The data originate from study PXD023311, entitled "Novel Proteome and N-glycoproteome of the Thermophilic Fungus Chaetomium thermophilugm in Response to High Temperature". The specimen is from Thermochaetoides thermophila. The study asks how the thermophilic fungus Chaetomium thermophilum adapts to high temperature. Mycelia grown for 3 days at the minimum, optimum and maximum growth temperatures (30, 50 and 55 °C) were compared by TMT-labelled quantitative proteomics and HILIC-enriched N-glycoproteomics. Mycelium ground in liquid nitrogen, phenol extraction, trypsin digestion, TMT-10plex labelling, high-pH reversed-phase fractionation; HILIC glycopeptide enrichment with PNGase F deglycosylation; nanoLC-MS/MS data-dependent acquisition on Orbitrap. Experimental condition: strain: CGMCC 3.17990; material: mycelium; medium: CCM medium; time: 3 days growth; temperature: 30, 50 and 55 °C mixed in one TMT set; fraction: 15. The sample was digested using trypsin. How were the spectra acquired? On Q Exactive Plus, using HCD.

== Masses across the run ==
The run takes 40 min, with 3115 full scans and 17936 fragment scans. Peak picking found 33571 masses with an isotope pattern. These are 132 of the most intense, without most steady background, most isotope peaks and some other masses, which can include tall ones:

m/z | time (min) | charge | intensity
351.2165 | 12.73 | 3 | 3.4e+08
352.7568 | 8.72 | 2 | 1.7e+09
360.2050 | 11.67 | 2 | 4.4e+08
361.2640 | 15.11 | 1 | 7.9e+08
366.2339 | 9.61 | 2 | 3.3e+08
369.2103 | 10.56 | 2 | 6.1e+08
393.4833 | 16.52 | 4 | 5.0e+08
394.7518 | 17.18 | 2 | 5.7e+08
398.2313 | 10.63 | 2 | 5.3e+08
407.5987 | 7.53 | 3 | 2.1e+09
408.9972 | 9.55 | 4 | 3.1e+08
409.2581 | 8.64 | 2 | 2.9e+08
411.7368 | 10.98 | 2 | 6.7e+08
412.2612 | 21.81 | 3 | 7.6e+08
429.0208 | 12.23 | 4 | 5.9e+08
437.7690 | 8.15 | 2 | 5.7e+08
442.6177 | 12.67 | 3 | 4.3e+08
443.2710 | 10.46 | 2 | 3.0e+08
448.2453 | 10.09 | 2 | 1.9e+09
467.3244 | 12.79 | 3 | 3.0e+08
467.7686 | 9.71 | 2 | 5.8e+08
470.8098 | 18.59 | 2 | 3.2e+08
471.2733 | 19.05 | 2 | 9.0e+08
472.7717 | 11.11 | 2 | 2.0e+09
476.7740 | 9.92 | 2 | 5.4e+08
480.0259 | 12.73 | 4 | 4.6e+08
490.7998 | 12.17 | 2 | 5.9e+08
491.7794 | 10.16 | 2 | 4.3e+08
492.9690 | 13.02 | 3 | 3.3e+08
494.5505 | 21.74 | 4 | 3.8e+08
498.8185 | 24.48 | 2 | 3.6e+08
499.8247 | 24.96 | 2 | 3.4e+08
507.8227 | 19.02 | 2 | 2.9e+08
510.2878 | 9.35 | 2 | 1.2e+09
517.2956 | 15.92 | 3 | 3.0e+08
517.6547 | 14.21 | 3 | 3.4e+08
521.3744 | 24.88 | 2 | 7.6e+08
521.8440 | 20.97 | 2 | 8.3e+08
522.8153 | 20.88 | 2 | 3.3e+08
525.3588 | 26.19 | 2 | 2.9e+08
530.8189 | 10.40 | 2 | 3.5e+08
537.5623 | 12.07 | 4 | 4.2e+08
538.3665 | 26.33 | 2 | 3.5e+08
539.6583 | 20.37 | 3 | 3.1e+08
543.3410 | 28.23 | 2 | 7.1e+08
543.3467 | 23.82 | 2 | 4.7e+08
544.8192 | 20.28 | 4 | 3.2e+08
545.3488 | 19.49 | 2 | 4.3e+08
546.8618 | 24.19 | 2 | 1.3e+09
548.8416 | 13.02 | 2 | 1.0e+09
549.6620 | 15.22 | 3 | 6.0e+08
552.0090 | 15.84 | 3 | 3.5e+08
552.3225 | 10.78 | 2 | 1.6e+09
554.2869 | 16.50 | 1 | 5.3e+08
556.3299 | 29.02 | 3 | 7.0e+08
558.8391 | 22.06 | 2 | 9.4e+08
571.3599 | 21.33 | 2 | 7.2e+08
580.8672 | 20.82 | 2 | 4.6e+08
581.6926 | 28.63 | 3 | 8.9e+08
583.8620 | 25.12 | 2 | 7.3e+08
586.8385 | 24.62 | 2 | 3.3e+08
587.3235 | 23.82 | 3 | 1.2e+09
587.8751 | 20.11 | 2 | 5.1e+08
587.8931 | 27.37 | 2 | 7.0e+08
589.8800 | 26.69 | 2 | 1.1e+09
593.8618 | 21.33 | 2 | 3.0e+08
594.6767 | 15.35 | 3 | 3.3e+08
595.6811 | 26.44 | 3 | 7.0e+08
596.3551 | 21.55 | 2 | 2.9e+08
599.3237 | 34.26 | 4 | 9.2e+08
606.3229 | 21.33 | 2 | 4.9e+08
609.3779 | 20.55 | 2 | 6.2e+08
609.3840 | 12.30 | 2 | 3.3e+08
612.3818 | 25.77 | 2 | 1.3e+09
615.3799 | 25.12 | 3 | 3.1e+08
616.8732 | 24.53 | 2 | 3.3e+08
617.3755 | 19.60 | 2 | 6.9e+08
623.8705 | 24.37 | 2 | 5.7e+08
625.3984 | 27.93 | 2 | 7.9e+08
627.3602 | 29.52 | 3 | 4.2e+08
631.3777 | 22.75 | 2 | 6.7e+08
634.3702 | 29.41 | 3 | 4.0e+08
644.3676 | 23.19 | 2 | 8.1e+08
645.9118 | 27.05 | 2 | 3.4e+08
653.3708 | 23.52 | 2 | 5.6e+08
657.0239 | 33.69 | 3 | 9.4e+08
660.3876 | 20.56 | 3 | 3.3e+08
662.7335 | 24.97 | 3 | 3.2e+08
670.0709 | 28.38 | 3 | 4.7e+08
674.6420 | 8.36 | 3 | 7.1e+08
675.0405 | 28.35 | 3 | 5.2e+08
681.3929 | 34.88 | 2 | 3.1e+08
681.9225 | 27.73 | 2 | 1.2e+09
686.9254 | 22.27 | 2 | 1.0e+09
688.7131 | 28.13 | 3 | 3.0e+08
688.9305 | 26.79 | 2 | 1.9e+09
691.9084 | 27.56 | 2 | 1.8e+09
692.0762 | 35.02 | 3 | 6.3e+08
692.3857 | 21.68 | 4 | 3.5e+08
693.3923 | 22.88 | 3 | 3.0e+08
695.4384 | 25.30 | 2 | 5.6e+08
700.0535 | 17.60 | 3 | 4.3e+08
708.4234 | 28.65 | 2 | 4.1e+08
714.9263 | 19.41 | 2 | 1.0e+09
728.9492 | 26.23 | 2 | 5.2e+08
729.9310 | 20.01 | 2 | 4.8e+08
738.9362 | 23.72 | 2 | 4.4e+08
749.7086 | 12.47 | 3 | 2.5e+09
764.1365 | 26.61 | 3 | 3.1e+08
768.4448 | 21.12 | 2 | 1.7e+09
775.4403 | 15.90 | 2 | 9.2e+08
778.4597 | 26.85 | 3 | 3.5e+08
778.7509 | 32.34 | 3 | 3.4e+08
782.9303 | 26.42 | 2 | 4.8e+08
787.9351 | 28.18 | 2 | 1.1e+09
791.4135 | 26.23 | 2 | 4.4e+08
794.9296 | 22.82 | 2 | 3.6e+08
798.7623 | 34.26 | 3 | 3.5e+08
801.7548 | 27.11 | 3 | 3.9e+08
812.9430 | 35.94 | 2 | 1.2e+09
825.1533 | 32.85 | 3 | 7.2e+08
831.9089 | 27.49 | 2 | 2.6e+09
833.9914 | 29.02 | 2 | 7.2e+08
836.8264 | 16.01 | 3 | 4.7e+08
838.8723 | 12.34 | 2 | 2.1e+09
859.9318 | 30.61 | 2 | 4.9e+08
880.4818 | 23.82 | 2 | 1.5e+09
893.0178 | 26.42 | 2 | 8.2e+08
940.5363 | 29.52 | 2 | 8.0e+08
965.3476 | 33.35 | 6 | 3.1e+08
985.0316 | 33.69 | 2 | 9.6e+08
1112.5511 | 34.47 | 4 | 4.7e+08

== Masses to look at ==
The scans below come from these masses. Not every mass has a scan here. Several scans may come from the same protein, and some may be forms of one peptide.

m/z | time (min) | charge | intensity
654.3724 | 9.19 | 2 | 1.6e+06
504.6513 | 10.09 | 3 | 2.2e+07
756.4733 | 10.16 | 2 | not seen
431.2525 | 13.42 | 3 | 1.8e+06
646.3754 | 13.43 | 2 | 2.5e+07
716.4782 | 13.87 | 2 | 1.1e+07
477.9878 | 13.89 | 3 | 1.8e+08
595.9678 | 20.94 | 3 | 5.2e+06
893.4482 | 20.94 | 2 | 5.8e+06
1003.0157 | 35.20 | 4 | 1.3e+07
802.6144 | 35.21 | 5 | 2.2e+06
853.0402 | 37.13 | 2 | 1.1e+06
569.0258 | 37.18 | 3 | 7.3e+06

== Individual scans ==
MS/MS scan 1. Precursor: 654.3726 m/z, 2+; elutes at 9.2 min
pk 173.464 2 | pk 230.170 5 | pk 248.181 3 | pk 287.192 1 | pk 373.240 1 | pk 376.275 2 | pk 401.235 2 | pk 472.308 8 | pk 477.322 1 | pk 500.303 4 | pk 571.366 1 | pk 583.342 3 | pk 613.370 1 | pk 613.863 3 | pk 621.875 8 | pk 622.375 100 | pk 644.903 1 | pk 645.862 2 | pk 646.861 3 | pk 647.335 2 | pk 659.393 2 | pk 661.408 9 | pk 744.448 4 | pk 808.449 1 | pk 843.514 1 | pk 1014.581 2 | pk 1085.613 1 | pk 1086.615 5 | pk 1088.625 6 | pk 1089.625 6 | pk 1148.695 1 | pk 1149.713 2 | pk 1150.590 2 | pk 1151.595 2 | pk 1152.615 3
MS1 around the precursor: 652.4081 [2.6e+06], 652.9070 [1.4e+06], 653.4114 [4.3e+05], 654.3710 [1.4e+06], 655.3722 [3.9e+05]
Top hit: [TMT6plex]-GNVM[Oxidation]PSTK[TMT6plex]
Conf.: almost certain, 99%
Lower-ranked matches: none close
From: Uncharacterized protein (CTHT_0029880, G0S8H3, Chaetomium thermophilum)
Fragment matches: 230.170 tag ion, 287.192 b1, 373.240 a2, 376.275 y1, 401.235 b2, 472.308 a3, 477.322 y2, 500.303 b3, 583.342 b4-64, 622.375 prec-64^2, 645.862 prec-17^2, 647.335 b4, 661.408 y4, 744.448 y5-64, 808.449 y5, 843.514 y6-64

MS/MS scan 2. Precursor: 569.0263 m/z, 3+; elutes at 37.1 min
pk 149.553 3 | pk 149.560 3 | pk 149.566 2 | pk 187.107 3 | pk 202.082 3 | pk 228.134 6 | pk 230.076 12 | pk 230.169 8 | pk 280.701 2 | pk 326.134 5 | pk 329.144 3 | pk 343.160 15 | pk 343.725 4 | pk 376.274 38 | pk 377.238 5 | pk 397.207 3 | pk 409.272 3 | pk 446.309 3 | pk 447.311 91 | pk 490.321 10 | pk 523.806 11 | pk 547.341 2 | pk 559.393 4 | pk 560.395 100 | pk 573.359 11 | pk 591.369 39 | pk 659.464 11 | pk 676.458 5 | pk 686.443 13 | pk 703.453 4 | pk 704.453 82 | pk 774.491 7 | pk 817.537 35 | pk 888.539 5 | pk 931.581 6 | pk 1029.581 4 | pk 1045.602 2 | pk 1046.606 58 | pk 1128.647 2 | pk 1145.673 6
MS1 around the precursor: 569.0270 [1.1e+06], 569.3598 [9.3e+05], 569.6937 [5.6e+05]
Top hit: [TMT6plex]-FLTILNDVLAK[TMT6plex]
Conf.: almost certain, 99%
Lower-ranked matches: none close
From: Uncharacterized protein (CTHT_0051150, G0SDB2, Chaetomium thermophilum)
Fragment matches: 202.082 int ND-28, 228.134 int LN, 230.076 int ND, 230.169 tag ion, 280.701 y3^2, 329.144 int NDV, 343.160 int LND, 376.274 y1, 377.238 b1, 447.311 y2, 490.321 b2, 560.395 y3, 573.359 b3-18, 591.369 b3, 659.464 y4, 676.458 a4, 686.443 b4-18, 704.453 b4, 774.491 y5, 817.537 b5, 888.539 y6, 931.581 b6, 1029.581 b7-17, 1046.606 b7, 1128.647 b8-17, 1145.673 b8

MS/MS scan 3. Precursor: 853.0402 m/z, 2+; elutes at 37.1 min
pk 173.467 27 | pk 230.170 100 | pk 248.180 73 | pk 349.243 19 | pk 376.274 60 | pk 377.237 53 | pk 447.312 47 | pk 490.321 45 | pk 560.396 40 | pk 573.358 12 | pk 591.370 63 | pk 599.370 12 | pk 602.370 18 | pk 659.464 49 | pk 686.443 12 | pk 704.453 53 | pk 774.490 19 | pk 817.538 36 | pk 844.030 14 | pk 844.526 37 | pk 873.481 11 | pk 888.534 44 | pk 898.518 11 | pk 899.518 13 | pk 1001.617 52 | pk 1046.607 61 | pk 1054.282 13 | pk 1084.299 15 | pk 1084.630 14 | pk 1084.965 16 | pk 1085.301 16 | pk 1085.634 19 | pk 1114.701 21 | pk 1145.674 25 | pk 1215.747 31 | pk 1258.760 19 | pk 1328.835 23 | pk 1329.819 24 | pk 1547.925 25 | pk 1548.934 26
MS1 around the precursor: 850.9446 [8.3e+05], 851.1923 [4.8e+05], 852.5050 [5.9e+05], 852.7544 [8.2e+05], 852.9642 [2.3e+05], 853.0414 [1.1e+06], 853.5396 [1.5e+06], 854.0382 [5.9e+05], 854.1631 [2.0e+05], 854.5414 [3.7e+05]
The same neutral mass as scan 2, in a different charge state and at about the same time. Recurring here: that scan's b7, b8, y1, y2, y3, y4, y5 and y6.
Top hit: [TMT6plex]-FLTILNDVLAK[TMT6plex]
Conf.: highly likely, 90%
Lower-ranked matches: none close
From: Uncharacterized protein (CTHT_0051150, G0SDB2, Chaetomium thermophilum)
Fragment matches: 230.170 tag ion, 349.243 a1, 376.274 y1, 377.237 b1, 447.312 y2, 490.321 b2, 560.396 y3, 573.358 b3-18, 591.370 b3, 599.370 y9-18^2, 659.464 y4, 686.443 b4-18, 704.453 b4, 774.490 y5, 817.538 b5, 844.030 prec-18^2, 844.526 prec-17^2, 888.534 y6, 1001.617 y7, 1046.607 b7, 1114.701 y8, 1145.674 b8, 1215.747 y9, 1258.760 b9, 1328.835 y10

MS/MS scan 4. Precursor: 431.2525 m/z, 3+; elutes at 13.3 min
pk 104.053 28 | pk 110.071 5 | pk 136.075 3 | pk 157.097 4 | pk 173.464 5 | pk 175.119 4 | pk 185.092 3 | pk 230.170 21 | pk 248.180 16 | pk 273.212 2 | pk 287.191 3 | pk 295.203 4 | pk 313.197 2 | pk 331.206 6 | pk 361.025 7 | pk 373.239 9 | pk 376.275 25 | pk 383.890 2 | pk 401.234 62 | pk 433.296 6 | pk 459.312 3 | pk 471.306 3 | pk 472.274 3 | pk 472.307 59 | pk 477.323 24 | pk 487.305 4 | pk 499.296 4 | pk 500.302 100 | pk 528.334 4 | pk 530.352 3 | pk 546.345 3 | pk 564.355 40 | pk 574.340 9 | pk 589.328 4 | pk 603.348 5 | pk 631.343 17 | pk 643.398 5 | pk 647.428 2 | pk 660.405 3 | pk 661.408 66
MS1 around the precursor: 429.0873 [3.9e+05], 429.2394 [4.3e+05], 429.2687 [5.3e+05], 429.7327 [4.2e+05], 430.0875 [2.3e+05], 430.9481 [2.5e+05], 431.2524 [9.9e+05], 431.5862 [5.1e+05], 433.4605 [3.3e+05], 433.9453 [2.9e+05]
Relative to scan 1, this peptide measures about 15.99 Da lighter. Recurring here: scan 1's b1, b2, b3, y1, y2 and y4. Shifted by that mass: that scan's b4 to 631.343.
Top hit: [TMT6plex]-GNVMPSTK[TMT6plex]
Conf.: almost certain, 99%
Lower-ranked matches: none close
From: Uncharacterized protein (CTHT_0029880, G0S8H3, Chaetomium thermophilum)
Fragment matches: 104.053 imm. M, 157.097 int PS-28, 185.092 int PS, 230.170 tag ion, 287.191 b1, 331.206 y4^2, 373.239 a2, 376.275 y1, 401.234 b2, 459.312 y2-18, 472.307 a3, 477.323 y2, 500.302 b3, 546.345 y3-18, 564.355 y3, 603.348 a4, 631.343 b4, 643.398 y4-18, 661.408 y4

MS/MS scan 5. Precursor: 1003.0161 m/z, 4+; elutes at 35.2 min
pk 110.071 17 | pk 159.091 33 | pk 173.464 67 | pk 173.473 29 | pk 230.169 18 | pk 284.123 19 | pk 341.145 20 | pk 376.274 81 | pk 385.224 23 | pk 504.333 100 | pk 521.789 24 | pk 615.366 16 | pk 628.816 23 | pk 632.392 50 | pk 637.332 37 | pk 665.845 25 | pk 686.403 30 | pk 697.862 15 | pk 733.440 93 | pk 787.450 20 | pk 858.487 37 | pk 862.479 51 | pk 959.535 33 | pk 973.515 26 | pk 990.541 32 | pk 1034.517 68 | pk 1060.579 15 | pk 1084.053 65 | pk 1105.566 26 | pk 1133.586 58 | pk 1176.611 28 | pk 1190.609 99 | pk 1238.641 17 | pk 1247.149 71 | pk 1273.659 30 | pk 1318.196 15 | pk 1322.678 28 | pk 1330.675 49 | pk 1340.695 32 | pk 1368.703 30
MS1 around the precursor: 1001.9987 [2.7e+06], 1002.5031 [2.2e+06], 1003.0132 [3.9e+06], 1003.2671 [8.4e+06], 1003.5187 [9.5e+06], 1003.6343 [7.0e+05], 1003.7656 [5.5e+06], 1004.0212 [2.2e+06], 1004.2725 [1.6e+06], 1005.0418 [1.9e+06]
Top hit: [TMT6plex]-VTQQTATTFDAAATFFHVVNIWGPADQETQQK[TMT6plex]
Conf.: almost certain, 99%
Lower-ranked matches: none close
From: Uncharacterized protein (CTHT_0055590, G0SC19, Chaetomium thermophilum)
Fragment matches: 110.071 imm. H, 159.091 imm. W, 230.169 tag ion, 284.123 int PAD, 341.145 int GPAD, 376.274 y1, 504.333 y2, 615.366 y3-17, 628.816 y9-17^2, 632.392 y3, 637.332 y9^2, 665.845 y10^2, 686.403 b4, 733.440 y4, 787.450 b5, 858.487 b6, 862.479 y5, 959.535 b7, 973.515 y6-17, 990.541 y6, 1034.517 b17^2, 1060.579 b8, 1084.053 b18^2, 1105.566 y7, 1133.586 b19^2, 1176.611 y8, 1190.609 b20^2, 1238.641 b21-17^2, 1247.149 b21^2, 1273.659 y9, 1322.678 b10, 1330.675 y10, 1368.703 b23^2

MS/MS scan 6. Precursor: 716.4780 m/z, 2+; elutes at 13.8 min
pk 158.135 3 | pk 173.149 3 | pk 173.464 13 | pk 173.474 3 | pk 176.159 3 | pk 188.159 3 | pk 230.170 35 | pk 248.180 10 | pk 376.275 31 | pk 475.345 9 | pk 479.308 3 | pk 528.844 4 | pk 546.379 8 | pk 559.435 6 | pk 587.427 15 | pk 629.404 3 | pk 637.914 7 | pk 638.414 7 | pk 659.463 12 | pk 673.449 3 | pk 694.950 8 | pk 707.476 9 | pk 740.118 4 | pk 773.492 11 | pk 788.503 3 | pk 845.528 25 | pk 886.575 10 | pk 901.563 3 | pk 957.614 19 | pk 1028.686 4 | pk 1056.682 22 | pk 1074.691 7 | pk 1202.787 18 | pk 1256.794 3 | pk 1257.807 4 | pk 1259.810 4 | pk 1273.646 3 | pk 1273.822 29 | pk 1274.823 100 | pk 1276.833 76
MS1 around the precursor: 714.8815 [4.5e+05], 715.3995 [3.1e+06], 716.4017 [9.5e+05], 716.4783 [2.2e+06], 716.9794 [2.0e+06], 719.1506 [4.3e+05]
Top hit: [TMT6plex]-K[TMT6plex]GELAVK[TMT6plex]
Conf.: almost certain, 99%
Lower-ranked matches: none close
From: Uncharacterized protein (CTHT_0029880, G0S8H3, Chaetomium thermophilum)
Fragment matches: 230.170 tag ion, 376.275 y1, 475.345 y2, 479.308 b5^2, 528.844 b6^2, 546.379 y3, 559.435 a1, 587.427 b1, 659.463 y4, 707.476 prec-18^2, 773.492 b3, 788.503 y5, 845.528 y6, 886.575 b4, 957.614 b5, 1028.686 a6, 1056.682 b6

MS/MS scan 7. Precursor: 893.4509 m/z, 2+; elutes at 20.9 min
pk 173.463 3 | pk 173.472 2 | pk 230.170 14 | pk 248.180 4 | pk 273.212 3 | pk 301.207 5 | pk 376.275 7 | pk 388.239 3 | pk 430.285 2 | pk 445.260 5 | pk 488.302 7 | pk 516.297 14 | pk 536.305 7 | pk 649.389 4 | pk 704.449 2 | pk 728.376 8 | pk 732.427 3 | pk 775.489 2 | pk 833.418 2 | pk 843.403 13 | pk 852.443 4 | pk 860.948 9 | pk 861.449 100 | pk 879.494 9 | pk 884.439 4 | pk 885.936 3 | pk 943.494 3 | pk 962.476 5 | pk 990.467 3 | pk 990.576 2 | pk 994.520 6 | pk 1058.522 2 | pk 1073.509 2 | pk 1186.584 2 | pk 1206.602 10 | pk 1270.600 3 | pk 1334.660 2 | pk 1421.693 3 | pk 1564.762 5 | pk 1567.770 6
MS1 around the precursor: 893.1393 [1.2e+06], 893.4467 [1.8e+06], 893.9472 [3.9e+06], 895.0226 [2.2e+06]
Top hit: [TMT6plex]-ASGAPDDFM[Oxidation]IC[Carbamidomethyl]K[TMT6plex]
Conf.: almost certain, 99%
Lower-ranked matches: none close
From: Uncharacterized protein (CTHT_0029880, G0S8H3, Chaetomium thermophilum)
Fragment matches: 230.170 tag ion, 273.212 a1, 301.207 b1, 376.275 y1, 388.239 b2, 445.260 b3, 488.302 a4, 516.297 b4, 536.305 y2, 649.389 y3, 728.376 b6, 732.427 y4-64, 843.403 b7, 861.449 prec-64^2, 879.494 y5-64, 884.439 prec-18^2, 943.494 y5, 962.476 a8, 990.467 b8, 994.520 y6-64, 1058.522 y6, 1073.509 b9-64, 1186.584 b10-64, 1206.602 y8-64, 1270.600 y8, 1334.660 y10-64, 1421.693 y11-64

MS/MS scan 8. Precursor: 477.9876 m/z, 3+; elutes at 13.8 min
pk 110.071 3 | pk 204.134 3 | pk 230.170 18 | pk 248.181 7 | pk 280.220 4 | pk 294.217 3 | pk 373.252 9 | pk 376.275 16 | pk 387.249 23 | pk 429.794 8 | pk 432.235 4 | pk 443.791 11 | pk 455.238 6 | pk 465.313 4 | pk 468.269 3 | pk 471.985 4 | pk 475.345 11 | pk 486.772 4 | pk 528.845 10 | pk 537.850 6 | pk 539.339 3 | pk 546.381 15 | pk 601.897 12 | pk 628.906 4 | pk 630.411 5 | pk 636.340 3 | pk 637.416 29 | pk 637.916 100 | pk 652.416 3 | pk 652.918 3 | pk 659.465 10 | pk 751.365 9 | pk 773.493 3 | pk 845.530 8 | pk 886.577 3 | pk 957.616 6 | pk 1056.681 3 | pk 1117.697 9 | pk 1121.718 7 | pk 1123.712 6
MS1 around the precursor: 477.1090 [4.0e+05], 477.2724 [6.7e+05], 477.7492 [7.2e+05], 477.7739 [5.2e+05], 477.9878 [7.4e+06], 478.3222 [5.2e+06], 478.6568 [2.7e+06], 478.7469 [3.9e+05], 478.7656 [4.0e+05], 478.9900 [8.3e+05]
Same neutral mass as scan 6, in a different charge state and at about the same time. Shared peaks include that scan's b5, b6, b6^2, y1, y2, y3, y4 and y6.
Top hit: [TMT6plex]-K[TMT6plex]GELAVK[TMT6plex]
Conf.: almost certain, 99%
Lower-ranked matches: none close
From: Uncharacterized protein (CTHT_0029880, G0S8H3, Chaetomium thermophilum)
Fragment matches: 230.170 tag ion, 294.217 b1^2, 376.275 y1, 387.249 b3^2, 443.791 b4^2, 471.985 prec-18^3, 475.345 y2, 528.845 b6^2, 546.381 y3, 659.465 y4, 773.493 b3, 845.530 y6, 886.577 b4, 957.616 b5, 1056.681 b6

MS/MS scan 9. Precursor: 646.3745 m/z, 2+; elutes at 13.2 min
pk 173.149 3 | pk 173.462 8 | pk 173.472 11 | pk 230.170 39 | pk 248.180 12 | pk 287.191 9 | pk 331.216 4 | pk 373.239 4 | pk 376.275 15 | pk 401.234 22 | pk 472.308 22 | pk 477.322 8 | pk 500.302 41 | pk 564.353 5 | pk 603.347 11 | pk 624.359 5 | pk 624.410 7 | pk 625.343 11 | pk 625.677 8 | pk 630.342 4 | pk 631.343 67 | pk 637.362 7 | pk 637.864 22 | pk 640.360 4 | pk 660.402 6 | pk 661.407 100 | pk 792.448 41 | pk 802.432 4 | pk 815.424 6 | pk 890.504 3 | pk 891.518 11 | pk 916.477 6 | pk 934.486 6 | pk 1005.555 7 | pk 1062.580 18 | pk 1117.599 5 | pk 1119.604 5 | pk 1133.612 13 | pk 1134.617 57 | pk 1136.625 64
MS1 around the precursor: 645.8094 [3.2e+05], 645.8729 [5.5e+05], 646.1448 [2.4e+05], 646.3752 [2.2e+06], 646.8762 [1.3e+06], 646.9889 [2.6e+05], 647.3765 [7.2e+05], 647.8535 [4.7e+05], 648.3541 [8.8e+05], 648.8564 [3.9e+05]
Same neutral mass as scan 4, in a different charge state and at about the same time. Shared peaks include that scan's b1, b2, b3, b4, y1, y2, y3 and y4.
Top hit: [TMT6plex]-GNVMPSTK[TMT6plex]
Conf.: almost certain, 99%
Lower-ranked matches: none close
From: Uncharacterized protein (CTHT_0029880, G0S8H3, Chaetomium thermophilum)
Fragment matches: 230.170 tag ion, 287.191 b1, 373.239 a2, 376.275 y1, 401.234 b2, 472.308 a3, 477.322 y2, 500.302 b3, 564.353 y3, 603.347 a4, 631.343 b4, 637.864 prec-17^2, 661.407 y4, 792.448 y5, 815.424 b6, 891.518 y6, 916.477 b7, 1005.555 y7

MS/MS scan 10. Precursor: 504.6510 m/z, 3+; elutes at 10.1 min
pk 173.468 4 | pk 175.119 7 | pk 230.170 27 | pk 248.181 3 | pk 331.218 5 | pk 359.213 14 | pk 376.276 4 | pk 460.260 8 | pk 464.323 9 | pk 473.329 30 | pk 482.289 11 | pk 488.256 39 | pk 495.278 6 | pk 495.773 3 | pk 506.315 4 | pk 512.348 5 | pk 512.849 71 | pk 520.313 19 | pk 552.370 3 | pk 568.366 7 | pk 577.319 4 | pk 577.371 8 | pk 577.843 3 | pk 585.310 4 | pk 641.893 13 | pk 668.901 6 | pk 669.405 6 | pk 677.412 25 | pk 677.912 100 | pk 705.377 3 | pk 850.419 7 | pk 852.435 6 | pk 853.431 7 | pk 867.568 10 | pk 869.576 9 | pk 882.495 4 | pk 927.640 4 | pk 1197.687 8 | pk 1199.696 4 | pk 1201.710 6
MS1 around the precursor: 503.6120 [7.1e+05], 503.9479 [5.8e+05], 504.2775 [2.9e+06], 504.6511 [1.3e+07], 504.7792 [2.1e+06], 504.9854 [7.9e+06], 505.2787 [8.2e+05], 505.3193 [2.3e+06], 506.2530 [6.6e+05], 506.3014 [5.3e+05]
Top hit: [TMT6plex]-EEPPK[TMT6plex]PK[TMT6plex]
Conf.: almost certain, 99%
Lower-ranked matches: none close
From: Uncharacterized protein (CTHT_0029880, G0S8H3, Chaetomium thermophilum)
Fragment matches: 230.170 tag ion, 331.218 a1, 359.213 b1, 376.276 y1, 460.260 a2, 464.323 y4^2, 473.329 y2, 488.256 b2, 512.849 y5^2, 520.313 b5^2, 552.370 int PPK[TMT6plex], 568.366 y6-18^2, 577.371 y6^2, 585.310 b3, 927.640 y4

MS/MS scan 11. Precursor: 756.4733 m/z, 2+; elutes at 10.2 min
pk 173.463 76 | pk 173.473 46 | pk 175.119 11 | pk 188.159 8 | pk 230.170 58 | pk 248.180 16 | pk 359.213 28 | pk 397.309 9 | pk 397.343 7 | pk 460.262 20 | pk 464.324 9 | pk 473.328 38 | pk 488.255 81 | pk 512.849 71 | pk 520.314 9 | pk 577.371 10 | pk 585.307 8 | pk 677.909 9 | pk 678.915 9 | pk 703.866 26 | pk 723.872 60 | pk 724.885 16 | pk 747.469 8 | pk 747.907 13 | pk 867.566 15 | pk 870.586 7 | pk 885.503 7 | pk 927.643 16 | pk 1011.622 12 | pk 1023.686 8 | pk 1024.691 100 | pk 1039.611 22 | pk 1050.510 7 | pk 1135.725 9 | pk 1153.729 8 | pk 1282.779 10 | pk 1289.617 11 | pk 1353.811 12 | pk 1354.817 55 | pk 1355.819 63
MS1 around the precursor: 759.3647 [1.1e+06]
Same neutral mass as scan 10, at another charge and at about the same time. Shared peaks include that scan's b2, b3, b5^2, y2, y4, y4^2, y5^2 and y6^2.
Top hit: [TMT6plex]-EEPPK[TMT6plex]PK[TMT6plex]
Conf.: highly likely, 95%
Lower-ranked matches: none close
From: Uncharacterized protein (CTHT_0029880, G0S8H3, Chaetomium thermophilum)
Fragment matches: 230.170 tag ion, 359.213 b1, 460.262 a2, 464.324 y4^2, 473.328 y2, 488.255 b2, 512.849 y5^2, 520.314 b5^2, 577.371 y6^2, 585.307 b3, 747.469 prec-18^2, 927.643 y4, 1011.622 a5, 1024.691 y5, 1039.611 b5, 1135.725 y6-18, 1153.729 y6

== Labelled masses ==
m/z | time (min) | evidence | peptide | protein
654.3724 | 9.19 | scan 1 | [TMT6plex]-GNVM[Oxidation]PSTK[TMT6plex] | Uncharacterized protein (G0S8H3)
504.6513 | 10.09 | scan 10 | [TMT6plex]-EEPPK[TMT6plex]PK[TMT6plex] | Uncharacterized protein (G0S8H3)
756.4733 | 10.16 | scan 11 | [TMT6plex]-EEPPK[TMT6plex]PK[TMT6plex] | Uncharacterized protein (G0S8H3)
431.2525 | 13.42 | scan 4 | [TMT6plex]-GNVMPSTK[TMT6plex] | Uncharacterized protein (G0S8H3)
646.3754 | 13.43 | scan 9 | [TMT6plex]-GNVMPSTK[TMT6plex] | Uncharacterized protein (G0S8H3)
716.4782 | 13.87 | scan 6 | [TMT6plex]-K[TMT6plex]GELAVK[TMT6plex] | Uncharacterized protein (G0S8H3)
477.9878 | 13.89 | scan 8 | [TMT6plex]-K[TMT6plex]GELAVK[TMT6plex] | Uncharacterized protein (G0S8H3)
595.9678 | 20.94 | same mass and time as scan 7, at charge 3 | [TMT6plex]-ASGAPDDFM[Oxidation]IC[Carbamidomethyl]K[TMT6plex] | Uncharacterized protein (G0S8H3)
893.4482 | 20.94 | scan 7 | [TMT6plex]-ASGAPDDFM[Oxidation]IC[Carbamidomethyl]K[TMT6plex] | Uncharacterized protein (G0S8H3)
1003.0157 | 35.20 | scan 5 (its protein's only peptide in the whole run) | [TMT6plex]-VTQQTATTFDAAATFFHVVNIWGPADQETQQK[TMT6plex] | Uncharacterized protein (G0SC19) (rests on one peptide)
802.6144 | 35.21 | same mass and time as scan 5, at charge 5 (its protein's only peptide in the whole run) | [TMT6plex]-VTQQTATTFDAAATFFHVVNIWGPADQETQQK[TMT6plex] | Uncharacterized protein (G0SC19) (rests on one peptide)
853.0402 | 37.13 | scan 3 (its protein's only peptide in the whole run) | [TMT6plex]-FLTILNDVLAK[TMT6plex] | Uncharacterized protein (G0SDB2) (rests on one peptide)
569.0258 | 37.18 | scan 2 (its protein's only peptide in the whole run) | [TMT6plex]-FLTILNDVLAK[TMT6plex] | Uncharacterized protein (G0SDB2) (rests on one peptide)

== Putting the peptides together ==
- Scans 1, 4, 6, 7, 8, 9, 10 and 11: 4 peptides of Uncharacterized protein (CTHT_0029880, G0S8H3, Chaetomium thermophilum). These scans cover residues 216-222, 423-430, 470-481 and 541-547 of its 757 residues.